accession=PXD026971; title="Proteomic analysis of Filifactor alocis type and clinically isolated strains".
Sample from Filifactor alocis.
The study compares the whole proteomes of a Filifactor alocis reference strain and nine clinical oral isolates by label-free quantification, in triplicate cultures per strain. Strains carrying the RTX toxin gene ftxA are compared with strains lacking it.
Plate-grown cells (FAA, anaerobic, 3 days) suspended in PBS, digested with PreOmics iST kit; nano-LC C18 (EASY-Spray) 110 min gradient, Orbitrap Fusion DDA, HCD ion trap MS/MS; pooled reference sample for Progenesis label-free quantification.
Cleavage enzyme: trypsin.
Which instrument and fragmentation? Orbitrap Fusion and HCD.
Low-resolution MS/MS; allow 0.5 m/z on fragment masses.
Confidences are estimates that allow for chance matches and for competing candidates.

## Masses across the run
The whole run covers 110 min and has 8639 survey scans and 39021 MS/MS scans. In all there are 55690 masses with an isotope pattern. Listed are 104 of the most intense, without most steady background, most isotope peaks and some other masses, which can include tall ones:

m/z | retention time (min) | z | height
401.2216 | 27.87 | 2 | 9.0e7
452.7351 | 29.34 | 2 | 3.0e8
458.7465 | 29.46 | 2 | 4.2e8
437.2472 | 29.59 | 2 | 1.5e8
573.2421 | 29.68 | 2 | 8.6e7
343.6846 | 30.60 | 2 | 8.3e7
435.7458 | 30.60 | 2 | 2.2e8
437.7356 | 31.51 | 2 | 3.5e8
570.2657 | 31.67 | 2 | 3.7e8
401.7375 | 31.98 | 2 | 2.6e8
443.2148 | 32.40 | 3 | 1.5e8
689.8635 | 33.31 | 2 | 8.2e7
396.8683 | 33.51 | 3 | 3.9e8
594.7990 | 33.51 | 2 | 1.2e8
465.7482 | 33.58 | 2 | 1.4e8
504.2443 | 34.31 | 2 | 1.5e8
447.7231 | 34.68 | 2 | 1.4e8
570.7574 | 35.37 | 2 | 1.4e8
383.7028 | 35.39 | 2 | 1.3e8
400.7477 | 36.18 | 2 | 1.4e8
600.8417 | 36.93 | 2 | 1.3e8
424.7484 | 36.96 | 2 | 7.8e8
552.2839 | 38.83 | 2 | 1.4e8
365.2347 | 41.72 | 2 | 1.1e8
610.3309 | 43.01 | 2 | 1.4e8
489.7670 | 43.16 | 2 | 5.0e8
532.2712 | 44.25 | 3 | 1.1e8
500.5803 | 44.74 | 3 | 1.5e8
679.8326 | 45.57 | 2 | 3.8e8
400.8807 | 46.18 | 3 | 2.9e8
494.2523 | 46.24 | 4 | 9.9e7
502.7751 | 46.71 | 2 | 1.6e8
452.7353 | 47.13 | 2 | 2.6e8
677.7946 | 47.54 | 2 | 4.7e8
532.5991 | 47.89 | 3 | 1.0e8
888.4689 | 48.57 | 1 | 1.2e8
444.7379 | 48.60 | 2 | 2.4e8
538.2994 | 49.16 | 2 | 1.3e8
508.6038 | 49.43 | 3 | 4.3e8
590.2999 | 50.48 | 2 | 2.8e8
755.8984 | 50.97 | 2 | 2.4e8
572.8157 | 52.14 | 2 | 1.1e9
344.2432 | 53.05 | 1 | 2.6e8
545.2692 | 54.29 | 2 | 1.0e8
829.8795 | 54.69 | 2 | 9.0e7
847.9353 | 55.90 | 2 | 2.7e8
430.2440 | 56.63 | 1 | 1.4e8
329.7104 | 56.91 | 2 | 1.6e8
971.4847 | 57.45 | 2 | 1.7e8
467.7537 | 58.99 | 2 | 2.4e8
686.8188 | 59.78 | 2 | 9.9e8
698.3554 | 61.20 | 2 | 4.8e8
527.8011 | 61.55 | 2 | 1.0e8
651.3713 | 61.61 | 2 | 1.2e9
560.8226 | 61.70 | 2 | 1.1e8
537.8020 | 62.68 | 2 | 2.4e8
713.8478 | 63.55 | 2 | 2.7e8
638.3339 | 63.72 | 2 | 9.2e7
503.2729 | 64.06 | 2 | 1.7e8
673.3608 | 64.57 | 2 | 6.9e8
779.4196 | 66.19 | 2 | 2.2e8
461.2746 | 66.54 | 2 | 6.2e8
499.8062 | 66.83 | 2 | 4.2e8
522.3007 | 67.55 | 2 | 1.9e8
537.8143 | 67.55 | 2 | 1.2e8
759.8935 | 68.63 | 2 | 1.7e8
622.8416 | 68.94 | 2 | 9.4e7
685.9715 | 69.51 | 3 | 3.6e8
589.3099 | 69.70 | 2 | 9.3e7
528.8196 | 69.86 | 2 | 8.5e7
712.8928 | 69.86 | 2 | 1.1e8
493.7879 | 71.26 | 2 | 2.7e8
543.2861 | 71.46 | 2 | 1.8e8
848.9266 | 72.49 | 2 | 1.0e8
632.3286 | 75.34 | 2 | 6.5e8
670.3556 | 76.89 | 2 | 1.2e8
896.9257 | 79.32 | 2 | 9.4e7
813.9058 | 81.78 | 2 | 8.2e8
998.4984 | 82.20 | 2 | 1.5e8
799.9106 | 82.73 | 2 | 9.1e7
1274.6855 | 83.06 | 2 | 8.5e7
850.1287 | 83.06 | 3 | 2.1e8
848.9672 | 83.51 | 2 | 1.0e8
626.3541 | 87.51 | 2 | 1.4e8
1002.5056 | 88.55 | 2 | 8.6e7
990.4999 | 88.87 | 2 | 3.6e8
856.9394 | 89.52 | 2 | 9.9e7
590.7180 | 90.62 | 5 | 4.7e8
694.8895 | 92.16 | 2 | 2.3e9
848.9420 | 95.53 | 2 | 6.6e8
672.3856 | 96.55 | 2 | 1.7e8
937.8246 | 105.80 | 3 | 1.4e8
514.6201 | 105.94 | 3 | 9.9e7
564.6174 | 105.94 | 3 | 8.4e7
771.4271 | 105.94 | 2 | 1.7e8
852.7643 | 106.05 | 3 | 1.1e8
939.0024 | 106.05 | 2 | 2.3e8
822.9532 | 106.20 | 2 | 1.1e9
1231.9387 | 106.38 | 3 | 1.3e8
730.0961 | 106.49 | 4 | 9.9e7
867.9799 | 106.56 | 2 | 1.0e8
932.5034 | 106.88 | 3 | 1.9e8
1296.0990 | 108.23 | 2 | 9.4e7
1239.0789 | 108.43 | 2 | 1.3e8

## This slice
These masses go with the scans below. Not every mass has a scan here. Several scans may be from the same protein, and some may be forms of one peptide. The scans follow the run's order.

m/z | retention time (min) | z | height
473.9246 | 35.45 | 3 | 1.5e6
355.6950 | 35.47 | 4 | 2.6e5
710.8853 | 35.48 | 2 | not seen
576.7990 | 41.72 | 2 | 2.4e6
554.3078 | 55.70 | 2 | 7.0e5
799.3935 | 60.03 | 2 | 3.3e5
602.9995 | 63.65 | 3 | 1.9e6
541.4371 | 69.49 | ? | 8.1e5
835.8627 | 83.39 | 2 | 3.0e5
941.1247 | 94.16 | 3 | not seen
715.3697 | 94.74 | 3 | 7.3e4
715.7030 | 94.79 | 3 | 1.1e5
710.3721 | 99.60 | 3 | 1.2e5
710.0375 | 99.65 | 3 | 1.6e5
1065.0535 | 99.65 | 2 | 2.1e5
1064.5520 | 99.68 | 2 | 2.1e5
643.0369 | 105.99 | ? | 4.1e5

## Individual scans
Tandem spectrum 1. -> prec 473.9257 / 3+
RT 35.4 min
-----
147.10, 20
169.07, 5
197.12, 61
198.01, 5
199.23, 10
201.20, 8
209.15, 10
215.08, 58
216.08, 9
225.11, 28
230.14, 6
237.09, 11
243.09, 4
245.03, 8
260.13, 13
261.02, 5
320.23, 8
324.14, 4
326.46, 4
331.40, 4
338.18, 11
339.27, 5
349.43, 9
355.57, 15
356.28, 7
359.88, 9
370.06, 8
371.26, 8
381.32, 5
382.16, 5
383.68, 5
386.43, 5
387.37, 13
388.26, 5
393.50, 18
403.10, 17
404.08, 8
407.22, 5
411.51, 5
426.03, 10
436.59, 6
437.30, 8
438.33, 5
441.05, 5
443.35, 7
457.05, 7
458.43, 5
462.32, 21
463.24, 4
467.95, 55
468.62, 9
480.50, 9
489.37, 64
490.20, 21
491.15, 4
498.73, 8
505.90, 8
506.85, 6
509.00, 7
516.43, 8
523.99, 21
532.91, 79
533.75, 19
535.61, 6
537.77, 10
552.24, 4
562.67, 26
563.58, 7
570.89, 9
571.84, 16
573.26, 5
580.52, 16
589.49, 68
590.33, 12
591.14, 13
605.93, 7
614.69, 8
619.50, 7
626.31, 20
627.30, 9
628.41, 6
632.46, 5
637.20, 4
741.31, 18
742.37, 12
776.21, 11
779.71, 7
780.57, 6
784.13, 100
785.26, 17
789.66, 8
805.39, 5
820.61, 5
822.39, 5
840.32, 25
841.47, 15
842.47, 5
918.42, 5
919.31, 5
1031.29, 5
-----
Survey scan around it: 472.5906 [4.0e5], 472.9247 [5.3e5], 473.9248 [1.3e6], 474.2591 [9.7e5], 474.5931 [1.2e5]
Top hit: EILSHVDHTQLK
Posterior probability: 99%
Fragment annotation:
147.10  y1
215.08  a2
225.11  b2-H2O
243.09  b2
260.13  y2
338.18  b3-H2O
356.28  b3
393.50  y10+++
443.35  b4
467.95  parent-H2O+++
489.37  y4 or y8++
532.91  y9++
571.84  b10-H2O++
589.49  y10++
626.31  y5
627.30  y5 isotope
741.31  y6
840.32  y7
841.47  y7 isotope

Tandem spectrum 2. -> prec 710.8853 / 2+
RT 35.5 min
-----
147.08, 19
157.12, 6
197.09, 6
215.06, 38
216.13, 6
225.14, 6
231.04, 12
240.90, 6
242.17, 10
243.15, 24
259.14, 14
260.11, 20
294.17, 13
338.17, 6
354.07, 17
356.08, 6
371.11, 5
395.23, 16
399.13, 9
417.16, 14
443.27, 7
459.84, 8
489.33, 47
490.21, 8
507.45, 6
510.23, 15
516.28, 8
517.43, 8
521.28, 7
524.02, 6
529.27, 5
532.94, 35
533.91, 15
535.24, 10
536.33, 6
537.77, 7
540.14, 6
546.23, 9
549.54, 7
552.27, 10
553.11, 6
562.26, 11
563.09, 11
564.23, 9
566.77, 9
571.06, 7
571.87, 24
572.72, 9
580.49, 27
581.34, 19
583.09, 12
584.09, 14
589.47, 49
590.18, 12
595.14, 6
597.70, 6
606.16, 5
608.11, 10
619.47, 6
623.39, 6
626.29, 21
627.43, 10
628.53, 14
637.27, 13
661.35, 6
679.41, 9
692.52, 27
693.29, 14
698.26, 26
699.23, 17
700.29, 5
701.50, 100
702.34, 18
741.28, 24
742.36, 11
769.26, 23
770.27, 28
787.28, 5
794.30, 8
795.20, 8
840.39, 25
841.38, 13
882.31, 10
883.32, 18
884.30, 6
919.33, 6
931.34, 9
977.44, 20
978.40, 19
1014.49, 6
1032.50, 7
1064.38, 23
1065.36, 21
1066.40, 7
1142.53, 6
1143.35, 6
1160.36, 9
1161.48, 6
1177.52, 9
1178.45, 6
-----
Top hit: EILSHVDHTQLK picked at isotope +1
Posterior probability: 99%
Fragment annotation:
147.08  y1
215.06  a2
225.14  b2-H2O
242.17  y2-H2O
243.15  b2 or y2-NH3
260.11  y2
338.17  b3-H2O
356.08  b3
443.27  b4
489.33  y4 or y8++
532.94  y9++
552.27  a5
562.26  b5-H2O
589.47  y10++
626.29  y5
627.43  y5 isotope
661.35  b6-H2O
679.41  b6
701.50  parent-H2O++
741.28  y6
742.36  y6 isotope
794.30  b7
840.39  y7
841.38  y7 isotope
931.34  b8
977.44  y8
1014.49  b9-H2O
1032.50  b9
1064.38  y9
1142.53  b10-H2O
1177.52  y10
1178.45  y10 isotope

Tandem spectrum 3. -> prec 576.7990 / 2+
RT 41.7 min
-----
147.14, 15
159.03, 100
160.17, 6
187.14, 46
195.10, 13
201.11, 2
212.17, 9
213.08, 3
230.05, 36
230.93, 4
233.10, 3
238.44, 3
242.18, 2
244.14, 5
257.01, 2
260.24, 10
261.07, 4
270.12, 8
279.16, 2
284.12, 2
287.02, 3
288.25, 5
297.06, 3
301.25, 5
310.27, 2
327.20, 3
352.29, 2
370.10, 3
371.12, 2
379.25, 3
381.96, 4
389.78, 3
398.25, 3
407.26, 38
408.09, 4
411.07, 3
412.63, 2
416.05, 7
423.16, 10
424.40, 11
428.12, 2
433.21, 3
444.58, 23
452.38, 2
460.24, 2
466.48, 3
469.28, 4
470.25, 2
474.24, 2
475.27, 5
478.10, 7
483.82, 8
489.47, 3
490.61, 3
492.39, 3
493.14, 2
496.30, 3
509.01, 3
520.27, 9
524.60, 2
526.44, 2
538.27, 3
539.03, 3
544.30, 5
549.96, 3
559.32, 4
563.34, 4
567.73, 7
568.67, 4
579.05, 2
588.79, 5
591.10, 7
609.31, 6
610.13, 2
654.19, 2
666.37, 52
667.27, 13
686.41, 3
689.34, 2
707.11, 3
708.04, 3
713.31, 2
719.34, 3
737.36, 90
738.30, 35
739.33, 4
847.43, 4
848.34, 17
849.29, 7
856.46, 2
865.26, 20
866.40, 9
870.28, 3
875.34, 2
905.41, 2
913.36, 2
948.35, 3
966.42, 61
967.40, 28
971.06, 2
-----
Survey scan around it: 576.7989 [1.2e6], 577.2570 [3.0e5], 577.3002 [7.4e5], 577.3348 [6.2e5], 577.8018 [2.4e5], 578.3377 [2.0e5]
Top hit: SVTQAGADYIK
Posterior probability: 99%
Fragment annotation:
147.14  y1
159.03  a2
187.14  b2
242.18  y2-H2O
260.24  y2 or a3
270.12  b3-H2O
288.25  b3
398.25  b4-H2O
423.16  y3
424.40  y8-H2O++
469.28  b5-H2O
483.82  y9++
520.27  y4-H2O
538.27  y4
544.30  b6
609.31  y5
610.13  y5 isotope
666.37  y6
667.27  y6 isotope
713.31  b8-NH3
719.34  y7-H2O
737.36  y7
738.30  y7 isotope
847.43  y8-H2O
848.34  y8-NH3
849.29  y8-NH3 isotope
875.34  b9-H2O
966.42  y9
967.40  y9 isotope

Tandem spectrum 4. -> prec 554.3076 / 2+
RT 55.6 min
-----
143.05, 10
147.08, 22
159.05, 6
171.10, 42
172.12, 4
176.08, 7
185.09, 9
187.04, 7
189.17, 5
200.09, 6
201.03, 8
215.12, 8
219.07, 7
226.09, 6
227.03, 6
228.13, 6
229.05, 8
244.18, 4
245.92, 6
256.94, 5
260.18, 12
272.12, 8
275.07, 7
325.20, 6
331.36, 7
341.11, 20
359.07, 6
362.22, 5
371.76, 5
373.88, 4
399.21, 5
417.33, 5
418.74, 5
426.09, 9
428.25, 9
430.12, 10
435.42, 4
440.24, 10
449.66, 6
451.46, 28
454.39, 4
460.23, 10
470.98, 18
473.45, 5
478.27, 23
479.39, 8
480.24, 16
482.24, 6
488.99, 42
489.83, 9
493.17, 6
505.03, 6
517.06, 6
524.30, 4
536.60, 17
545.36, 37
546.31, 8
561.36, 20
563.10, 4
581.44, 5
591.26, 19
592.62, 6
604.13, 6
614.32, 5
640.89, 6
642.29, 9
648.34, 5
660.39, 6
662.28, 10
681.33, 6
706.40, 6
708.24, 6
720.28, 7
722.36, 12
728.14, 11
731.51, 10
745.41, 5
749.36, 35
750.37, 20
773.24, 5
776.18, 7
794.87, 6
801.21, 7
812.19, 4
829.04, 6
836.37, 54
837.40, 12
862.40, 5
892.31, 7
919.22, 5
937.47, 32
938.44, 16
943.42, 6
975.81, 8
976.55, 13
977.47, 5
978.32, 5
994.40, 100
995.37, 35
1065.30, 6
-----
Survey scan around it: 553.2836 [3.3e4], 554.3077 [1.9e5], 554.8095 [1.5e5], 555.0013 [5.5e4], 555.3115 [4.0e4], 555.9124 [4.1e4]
Top hit: IGTSSAISMIK
Posterior probability: 99%
Fragment annotation:
143.05  a2
147.08  y1
171.10  b2
244.18  a3
260.18  y2
272.12  b3
341.11  b4-H2O
359.07  b4
428.25  b5-H2O
460.23  y4-H2O or y9-H2O++
478.27  y4
479.39  y4 isotope
545.36  parent-H2O++
591.26  y5
662.28  y6
749.36  y7
750.37  y7 isotope
836.37  y8
837.40  y8 isotope
937.47  y9
938.44  y9 isotope
943.42  b10-H2O
976.55  y10-H2O
994.40  y10
995.37  y10 isotope

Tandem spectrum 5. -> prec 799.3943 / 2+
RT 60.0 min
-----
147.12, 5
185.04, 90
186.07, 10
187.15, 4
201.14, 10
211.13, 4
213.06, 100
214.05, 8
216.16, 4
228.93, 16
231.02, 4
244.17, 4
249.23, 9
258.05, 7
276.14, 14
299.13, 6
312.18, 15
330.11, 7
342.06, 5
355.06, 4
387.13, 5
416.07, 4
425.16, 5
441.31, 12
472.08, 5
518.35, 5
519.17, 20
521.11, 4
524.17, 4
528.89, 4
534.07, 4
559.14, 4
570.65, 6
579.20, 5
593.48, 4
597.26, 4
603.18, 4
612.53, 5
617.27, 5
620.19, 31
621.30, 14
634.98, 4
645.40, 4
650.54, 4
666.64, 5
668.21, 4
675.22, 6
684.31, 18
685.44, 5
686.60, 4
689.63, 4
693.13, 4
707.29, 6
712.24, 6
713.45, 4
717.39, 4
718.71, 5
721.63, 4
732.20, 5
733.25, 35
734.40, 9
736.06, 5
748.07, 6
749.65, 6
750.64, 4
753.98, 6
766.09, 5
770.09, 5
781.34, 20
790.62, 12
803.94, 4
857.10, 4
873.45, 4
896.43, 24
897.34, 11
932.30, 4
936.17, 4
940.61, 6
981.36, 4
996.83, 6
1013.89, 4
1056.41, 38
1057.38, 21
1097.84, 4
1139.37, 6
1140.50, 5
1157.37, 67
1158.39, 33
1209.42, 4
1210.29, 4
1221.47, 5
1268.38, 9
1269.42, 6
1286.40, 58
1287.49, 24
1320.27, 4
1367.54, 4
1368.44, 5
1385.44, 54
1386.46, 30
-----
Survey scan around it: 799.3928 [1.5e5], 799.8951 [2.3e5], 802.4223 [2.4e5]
Top hit: VIVETC[+57.0215]YLTNEEK
Posterior probability: 99%
Fragment annotation:
147.12  y1
185.04  a2
213.06  b2
258.05  y2-H2O
276.14  y2
312.18  b3
387.13  y3-H2O
441.31  b4
519.17  y4
524.17  b5-H2O
603.18  y5-NH3
620.19  y5
621.30  y5 isotope
684.31  b6-H2O or y11-H2O++
733.25  y6
734.40  y6 isotope
790.62  parent-H2O++
896.43  y7
897.34  y7 isotope
1056.41  y8
1057.38  y8 isotope
1139.37  y9-H2O
1157.37  y9
1158.39  y9 isotope
1268.38  y10-H2O
1286.40  y10
1287.49  y10 isotope
1367.54  y11-H2O
1368.44  y11-NH3
1385.44  y11
1386.46  y11 isotope

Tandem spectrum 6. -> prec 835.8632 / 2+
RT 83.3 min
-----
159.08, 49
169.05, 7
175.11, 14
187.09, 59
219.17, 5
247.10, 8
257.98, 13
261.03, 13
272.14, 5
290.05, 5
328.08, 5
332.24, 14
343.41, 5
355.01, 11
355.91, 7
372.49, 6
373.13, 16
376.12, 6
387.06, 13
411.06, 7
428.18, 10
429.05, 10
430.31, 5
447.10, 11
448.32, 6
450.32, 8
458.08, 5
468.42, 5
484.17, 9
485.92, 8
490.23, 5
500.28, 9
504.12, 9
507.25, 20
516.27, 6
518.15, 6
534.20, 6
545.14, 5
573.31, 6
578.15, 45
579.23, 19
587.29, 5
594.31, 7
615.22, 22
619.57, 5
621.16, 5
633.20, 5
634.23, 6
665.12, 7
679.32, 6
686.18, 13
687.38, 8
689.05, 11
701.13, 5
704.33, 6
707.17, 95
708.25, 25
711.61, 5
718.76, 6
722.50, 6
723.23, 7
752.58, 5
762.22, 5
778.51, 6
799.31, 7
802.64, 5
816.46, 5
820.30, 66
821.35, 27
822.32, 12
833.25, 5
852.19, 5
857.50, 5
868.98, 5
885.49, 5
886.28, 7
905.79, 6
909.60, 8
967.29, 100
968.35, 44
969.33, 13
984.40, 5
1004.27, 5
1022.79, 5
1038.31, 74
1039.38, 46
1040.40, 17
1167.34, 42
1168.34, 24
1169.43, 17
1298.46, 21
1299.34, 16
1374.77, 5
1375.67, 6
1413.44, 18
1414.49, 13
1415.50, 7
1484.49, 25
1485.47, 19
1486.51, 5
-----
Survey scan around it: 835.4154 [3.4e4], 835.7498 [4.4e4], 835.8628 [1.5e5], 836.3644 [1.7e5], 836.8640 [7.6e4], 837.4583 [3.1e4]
Top hit: SVADMEAFIEAGC[+57.0215]DR
Posterior probability: 99%
Fragment annotation:
159.08  a2
169.05  b2-H2O
175.11  y1
187.09  b2
257.98  b3
272.14  y2-H2O
290.05  y2
355.01  b4-H2O
373.13  b4
450.32  y3
484.17  y8++
504.12  b5
507.25  y4
578.15  y5
579.23  y5 isotope
615.22  b6-H2O
633.20  b6
686.18  b7-H2O
689.05  y6-H2O
704.33  b7
707.17  y6
708.25  y6 isotope
820.30  y7
821.35  y7 isotope
833.25  b8-H2O
967.29  y8
968.35  y8 isotope
1038.31  y9
1039.38  y9 isotope
1167.34  y10
1168.34  y10 isotope
1298.46  y11
1299.34  y11 isotope
1413.44  y12
1414.49  y12 isotope
1484.49  y13
1485.47  y13 isotope

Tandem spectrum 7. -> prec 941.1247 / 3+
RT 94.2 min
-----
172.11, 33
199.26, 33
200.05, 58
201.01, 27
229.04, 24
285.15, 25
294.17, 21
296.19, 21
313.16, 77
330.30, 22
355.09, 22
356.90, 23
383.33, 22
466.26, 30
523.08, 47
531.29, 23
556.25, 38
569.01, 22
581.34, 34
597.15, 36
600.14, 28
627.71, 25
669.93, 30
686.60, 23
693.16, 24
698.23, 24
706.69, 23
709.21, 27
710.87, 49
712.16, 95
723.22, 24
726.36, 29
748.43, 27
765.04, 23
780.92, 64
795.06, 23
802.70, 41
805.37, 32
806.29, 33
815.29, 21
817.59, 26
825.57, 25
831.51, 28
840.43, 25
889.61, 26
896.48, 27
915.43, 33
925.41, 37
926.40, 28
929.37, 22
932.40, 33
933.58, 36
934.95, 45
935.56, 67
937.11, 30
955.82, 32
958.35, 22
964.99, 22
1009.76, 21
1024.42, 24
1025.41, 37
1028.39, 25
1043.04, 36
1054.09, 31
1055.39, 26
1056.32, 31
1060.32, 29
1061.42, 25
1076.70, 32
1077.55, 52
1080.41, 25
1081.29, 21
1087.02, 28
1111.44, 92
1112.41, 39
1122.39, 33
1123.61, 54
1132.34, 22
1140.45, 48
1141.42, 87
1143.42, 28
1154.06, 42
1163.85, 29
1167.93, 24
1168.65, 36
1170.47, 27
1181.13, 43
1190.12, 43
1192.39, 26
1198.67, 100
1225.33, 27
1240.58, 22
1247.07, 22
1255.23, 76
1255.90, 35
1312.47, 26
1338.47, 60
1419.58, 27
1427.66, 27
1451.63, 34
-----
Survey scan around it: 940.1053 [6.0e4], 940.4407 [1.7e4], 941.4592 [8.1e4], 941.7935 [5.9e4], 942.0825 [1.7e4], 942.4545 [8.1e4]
Top hit: QAILDGANEIDMVINIGDVKN[+0.9840]GDYDK
Posterior probability: 98%
Fragment annotation:
172.11  a2
200.05  b2
285.15  a3
313.16  b3
556.25  y10++
597.15  y5
669.93  y12++
712.16  y6
726.36  y13++
840.43  y7
934.95  parent-H2O+++
955.82  y17++
1025.41  b10
1055.39  b20++
1111.44  y10
1140.45  b11
1141.42  b22++ or y21++
1198.67  y22++
1255.23  y23++
1338.47  y12
1451.63  y13

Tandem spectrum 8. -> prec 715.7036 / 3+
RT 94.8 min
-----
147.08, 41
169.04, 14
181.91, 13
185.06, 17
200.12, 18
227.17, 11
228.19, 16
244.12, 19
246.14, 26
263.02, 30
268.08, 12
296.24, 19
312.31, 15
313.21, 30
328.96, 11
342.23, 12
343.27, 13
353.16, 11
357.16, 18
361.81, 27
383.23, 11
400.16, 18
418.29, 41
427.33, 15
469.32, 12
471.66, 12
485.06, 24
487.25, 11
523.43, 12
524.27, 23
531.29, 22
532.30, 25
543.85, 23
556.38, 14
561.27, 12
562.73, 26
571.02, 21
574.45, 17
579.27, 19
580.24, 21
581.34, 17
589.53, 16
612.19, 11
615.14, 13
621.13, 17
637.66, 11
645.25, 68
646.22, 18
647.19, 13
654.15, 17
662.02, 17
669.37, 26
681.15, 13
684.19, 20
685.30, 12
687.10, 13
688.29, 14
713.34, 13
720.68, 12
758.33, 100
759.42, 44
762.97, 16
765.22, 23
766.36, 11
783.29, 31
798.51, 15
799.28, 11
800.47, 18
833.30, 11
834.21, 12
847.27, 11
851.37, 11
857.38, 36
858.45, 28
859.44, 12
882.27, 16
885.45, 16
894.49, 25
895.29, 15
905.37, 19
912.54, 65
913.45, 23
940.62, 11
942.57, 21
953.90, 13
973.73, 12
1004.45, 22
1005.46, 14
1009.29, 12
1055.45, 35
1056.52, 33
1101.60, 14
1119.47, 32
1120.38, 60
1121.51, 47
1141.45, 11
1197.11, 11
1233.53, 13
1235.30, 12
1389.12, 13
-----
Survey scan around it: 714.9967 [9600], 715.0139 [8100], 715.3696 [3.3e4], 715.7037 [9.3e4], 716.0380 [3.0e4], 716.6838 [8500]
Top hit: QAILDGANEIDM[+15.9949]VINIGDVK picked at isotope +1
Posterior probability: 99%
Fragment annotation:
147.08  y1
200.12  b2
246.14  y2
313.21  b3
400.16  y4-H2O
418.29  y4
524.27  b5-NH3
531.29  y5
571.02  b11++
580.24  b6-H2O
645.25  y6
646.22  y6 isotope
669.37  b7
758.33  y7
759.42  y7 isotope
783.29  b8
857.38  y8
894.49  b9-H2O
912.54  b9
913.45  b9 isotope
1004.45  y9
1005.46  y9 isotope
1119.47  y10

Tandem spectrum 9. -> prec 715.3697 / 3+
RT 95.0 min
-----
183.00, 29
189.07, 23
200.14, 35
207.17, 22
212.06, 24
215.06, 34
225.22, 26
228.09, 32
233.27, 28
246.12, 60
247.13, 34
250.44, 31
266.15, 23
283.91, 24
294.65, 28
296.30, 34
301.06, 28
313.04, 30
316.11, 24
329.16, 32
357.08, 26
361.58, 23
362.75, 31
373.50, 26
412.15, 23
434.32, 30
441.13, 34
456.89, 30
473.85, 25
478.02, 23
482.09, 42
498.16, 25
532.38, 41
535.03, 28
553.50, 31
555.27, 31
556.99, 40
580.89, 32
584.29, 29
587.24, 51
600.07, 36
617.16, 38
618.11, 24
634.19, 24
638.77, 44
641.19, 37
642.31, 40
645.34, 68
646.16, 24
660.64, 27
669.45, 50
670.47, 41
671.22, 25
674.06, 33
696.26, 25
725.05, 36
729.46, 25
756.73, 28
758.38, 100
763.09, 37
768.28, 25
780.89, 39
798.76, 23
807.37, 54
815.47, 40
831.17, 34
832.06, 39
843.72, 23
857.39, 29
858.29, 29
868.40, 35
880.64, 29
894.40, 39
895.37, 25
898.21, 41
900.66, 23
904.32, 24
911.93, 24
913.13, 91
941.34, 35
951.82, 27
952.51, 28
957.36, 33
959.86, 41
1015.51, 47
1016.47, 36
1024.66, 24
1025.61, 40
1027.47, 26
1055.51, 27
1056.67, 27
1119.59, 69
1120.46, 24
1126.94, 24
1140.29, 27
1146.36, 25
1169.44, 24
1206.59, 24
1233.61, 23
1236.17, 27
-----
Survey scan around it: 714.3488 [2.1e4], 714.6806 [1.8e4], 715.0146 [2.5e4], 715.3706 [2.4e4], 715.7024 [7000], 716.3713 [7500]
Against scan 7, the neutral mass is about 677.26 Da lighter. The peaks in common include scan 7's b2, b3 and b10. Moved by the same mass, divided by the ion's charge: scan 7's y17++ to 617.16 (y11++ here).
Top hit: QAILDGANEIDM[+15.9949]VINIGDVK
Posterior probability: 99%
Fragment annotation:
183.00  b2-NH3
200.14  b2
228.09  y2-H2O
246.12  y2
266.15  y5++
313.04  b3
617.16  y11++
645.34  y6
646.16  y6 isotope
669.45  b7
758.38  y7
807.37  b15++
857.39  y8
1025.61  b10
1119.59  y10
1120.46  y10 isotope

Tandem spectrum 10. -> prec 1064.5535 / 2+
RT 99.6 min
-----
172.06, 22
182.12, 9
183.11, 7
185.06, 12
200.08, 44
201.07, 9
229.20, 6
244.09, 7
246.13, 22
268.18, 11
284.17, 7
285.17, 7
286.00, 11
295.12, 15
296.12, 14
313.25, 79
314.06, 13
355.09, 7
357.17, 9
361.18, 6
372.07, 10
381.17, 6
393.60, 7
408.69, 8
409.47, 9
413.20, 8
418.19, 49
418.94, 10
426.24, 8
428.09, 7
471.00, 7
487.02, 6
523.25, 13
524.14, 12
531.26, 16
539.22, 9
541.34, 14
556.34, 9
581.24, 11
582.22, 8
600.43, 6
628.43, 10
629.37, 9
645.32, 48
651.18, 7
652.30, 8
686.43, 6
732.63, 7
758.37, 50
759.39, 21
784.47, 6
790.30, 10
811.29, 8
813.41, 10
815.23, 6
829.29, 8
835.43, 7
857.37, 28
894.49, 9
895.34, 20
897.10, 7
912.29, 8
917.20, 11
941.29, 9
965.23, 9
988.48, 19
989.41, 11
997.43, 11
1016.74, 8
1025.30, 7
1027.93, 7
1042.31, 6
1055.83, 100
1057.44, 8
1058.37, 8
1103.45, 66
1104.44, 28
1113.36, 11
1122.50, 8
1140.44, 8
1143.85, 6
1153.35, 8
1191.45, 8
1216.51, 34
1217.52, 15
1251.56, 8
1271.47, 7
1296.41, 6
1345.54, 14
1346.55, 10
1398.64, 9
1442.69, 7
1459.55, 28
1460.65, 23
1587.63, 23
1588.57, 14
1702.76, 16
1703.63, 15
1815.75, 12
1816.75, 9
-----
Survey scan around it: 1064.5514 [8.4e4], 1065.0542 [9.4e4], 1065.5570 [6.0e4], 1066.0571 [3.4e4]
Against scan 9, this peptide measures about 15.99 Da lighter. Recurring here: that scan's b2, b3, y2, y6, y7 and y8. Moved by the same mass: that scan's y10 to 1103.45.
Top hit: QAILDGANEIDMVINIGDVK
Posterior probability: 99%
Fragment annotation:
172.06  a2
182.12  b2-H2O
200.08  b2
229.20  y2-NH3
246.13  y2
285.17  a3
295.12  b3-H2O
313.25  b3
361.18  y3
418.19  y4
426.24  b4
523.25  b5-H2O
531.26  y5
541.34  b5
581.24  b6-NH3
645.32  y6
651.18  b7-H2O
652.30  b7-NH3
758.37  y7
759.39  y7 isotope
857.37  y8
894.49  b9-H2O
895.34  b9-NH3
912.29  b9
965.23  y18++
988.48  y9
989.41  y9 isotope
997.43  a10
1055.83  parent-H2O++
1103.45  y10
1104.44  y10 isotope
1122.50  b11-H2O
1140.44  b11
1216.51  y11
1217.52  y11 isotope
1271.47  b12
1345.54  y12
1346.55  y12 isotope
1442.69  y13-NH3
1459.55  y13
1460.65  y13 isotope
1587.63  y15
1588.57  y15 isotope
1702.76  y16
1703.63  y16 isotope
1815.75  y17
1816.75  y17 isotope

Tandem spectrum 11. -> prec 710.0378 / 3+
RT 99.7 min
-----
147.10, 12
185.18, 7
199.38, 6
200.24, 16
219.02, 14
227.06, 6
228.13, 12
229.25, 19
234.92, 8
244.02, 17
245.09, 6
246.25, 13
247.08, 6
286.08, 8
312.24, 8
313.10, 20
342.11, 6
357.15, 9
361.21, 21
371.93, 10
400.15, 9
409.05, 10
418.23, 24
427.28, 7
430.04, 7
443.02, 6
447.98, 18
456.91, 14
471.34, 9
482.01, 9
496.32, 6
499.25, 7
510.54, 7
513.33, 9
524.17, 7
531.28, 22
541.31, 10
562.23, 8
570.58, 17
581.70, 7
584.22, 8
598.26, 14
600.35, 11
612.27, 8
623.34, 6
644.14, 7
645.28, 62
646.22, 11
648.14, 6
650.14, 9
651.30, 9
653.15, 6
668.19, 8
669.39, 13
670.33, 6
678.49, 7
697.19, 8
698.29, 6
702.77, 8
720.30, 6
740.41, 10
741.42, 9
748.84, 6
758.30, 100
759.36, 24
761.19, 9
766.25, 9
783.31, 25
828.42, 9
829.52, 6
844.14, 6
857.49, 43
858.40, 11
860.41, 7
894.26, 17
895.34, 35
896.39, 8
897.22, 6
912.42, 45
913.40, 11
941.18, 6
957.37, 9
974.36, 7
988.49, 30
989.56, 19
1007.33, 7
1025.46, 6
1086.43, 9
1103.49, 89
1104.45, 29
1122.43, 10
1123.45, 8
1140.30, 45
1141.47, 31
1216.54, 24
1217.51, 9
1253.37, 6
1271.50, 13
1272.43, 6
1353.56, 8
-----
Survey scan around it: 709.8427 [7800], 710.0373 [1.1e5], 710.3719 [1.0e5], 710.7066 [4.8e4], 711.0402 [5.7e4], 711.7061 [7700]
The same neutral mass as scan 10, in a different charge state and at about the same time. The peaks in common include scan 10's y4, y5, y6, y7, y8, y9, y10 and y11.
Top hit: QAILDGANEIDMVINIGDVK
Posterior probability: 99%
Fragment annotation:
147.10  y1
228.13  y2-H2O
246.25  y2
313.10  b3
361.21  y3
400.15  y4-H2O
418.23  y4
513.33  b10++ or y5-H2O
524.17  b5-NH3
531.28  y5
541.31  b5
570.58  b11++
598.26  b6
645.28  y6
646.22  y6 isotope
669.39  b7
670.33  b7 isotope
740.41  y7-H2O
758.30  y7
759.36  y7 isotope
766.25  y14++ or b8-NH3
783.31  b8
857.49  y8
858.40  y8 isotope
895.34  b9-NH3
896.39  b9-NH3 isotope
912.42  b9
913.40  b9 isotope
988.49  y9
989.56  y9 isotope
1025.46  b10
1103.49  y10
1104.45  y10 isotope
1140.30  b11
1141.47  b11 isotope
1216.54  y11
1217.51  y11 isotope
1271.50  b12
1272.43  b12 isotope
1353.56  b13-NH3

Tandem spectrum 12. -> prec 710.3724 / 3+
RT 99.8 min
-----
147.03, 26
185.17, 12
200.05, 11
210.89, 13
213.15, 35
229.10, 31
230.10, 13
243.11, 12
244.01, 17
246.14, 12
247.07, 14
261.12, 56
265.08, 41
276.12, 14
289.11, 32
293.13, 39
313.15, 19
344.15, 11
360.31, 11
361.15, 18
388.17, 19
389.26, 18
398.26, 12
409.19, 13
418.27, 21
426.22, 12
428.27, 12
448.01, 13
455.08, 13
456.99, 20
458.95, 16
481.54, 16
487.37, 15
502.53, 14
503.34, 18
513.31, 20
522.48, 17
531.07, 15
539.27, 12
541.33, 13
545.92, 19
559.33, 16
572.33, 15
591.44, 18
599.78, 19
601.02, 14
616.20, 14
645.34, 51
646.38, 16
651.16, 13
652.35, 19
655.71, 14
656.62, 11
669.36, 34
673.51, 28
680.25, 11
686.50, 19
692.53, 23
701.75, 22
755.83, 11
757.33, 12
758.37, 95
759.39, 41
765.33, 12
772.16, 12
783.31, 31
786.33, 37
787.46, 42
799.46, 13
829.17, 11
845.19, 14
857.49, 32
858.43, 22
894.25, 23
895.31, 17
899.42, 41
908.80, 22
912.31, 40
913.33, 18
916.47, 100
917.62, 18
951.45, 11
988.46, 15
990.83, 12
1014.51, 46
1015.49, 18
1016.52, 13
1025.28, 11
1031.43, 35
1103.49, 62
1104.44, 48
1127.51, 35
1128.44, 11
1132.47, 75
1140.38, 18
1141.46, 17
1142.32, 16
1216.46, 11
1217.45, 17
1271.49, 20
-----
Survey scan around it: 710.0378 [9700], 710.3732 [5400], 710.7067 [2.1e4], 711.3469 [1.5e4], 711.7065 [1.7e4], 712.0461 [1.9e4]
Top hit: QAILDGANEIDMVINIGDVK picked at isotope +1
Posterior probability: 99%
Fragment annotation:
147.03  y1
200.05  b2
229.10  y2-NH3
246.14  y2
313.15  b3
344.15  y3-NH3
361.15  y3
409.19  b4-NH3
418.27  y4
426.22  b4
541.33  b5
645.34  y6
646.38  y6 isotope
669.36  b7
673.51  y12++
758.37  y7
759.39  y7 isotope
765.33  b8-H2O
783.31  b8
799.46  b15++
857.49  y8
858.43  y8 isotope
912.31  b9
913.33  b9 isotope
988.46  y9
1103.49  y10
1104.44  y10 isotope
1271.49  b12

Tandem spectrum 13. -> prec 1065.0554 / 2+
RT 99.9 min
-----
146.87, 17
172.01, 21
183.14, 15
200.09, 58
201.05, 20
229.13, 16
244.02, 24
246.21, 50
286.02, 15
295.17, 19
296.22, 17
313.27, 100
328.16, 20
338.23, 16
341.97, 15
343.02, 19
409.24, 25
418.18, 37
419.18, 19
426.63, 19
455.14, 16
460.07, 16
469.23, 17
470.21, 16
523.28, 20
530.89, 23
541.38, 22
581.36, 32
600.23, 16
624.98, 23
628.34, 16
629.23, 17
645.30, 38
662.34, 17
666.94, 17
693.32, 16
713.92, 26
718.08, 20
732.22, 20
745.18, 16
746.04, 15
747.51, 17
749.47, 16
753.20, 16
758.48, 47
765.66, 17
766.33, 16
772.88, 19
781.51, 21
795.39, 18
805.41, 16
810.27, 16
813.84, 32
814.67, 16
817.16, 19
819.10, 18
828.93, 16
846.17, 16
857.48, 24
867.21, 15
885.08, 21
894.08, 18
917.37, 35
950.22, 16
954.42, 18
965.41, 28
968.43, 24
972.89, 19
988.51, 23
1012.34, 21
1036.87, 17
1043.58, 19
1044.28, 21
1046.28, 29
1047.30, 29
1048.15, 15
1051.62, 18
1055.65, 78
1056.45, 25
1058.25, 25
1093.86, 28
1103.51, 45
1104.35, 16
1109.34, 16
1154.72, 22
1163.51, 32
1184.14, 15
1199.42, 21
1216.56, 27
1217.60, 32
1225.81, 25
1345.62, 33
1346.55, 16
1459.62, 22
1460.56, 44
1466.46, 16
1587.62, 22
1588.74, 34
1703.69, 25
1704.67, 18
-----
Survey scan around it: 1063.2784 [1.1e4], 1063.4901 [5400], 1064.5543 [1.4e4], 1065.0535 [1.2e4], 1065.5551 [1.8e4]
Top hit: QAILDGANEIDMVINIGDVK picked at isotope +1
Posterior probability: 99%
Fragment annotation:
172.01  a2
200.09  b2
229.13  y2-NH3
246.21  y2
295.17  b3-H2O
313.27  b3
409.24  b4-NH3
418.18  y4
523.28  b5-H2O
541.38  b5
628.34  y6-NH3
645.30  y6
758.48  y7
766.33  b8-NH3
857.48  y8
988.51  y9
1055.65  parent-H2O++
1103.51  y10
1104.35  y10 isotope
1216.56  y11
1345.62  y12
1346.55  y12 isotope
1459.62  y13
1587.62  y15

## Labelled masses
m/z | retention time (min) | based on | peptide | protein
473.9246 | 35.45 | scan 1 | EILSHVDHTQLK | deoC
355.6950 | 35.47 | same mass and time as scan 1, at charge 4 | EILSHVDHTQLK | deoC
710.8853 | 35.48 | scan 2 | EILSHVDHTQLK picked at isotope +1 | deoC
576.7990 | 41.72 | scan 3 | SVTQAGADYIK | deoC
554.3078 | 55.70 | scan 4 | IGTSSAISMIK | deoC
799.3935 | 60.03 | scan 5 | VIVETC[+57.0215]YLTNEEK | deoC
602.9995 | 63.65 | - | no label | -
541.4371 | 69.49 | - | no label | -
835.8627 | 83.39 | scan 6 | SVADMEAFIEAGC[+57.0215]DR | deoC
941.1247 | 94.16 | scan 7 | QAILDGANEIDMVINIGDVKN[+0.9840]GDYDK | deoC
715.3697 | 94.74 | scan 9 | QAILDGANEIDM[+15.9949]VINIGDVK | deoC
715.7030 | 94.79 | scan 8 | QAILDGANEIDM[+15.9949]VINIGDVK picked at isotope +1 | deoC
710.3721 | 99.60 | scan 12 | QAILDGANEIDMVINIGDVK picked at isotope +1 | deoC
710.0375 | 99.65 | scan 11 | QAILDGANEIDMVINIGDVK | deoC
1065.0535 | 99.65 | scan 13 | QAILDGANEIDMVINIGDVK picked at isotope +1 | deoC
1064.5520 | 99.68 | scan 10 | QAILDGANEIDMVINIGDVK | deoC
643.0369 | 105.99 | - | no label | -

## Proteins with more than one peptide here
- Scans 1, 2, 3, 4, 5, 6, 7, 8, 9, 10, 11, 12 and 13: 7 peptides of Deoxyribose-phosphate aldolase (deoC, D6GQN4). These scans cover residues 5-16, 81-106, 125-137, 143-153 and 189-214 of its 221 residues.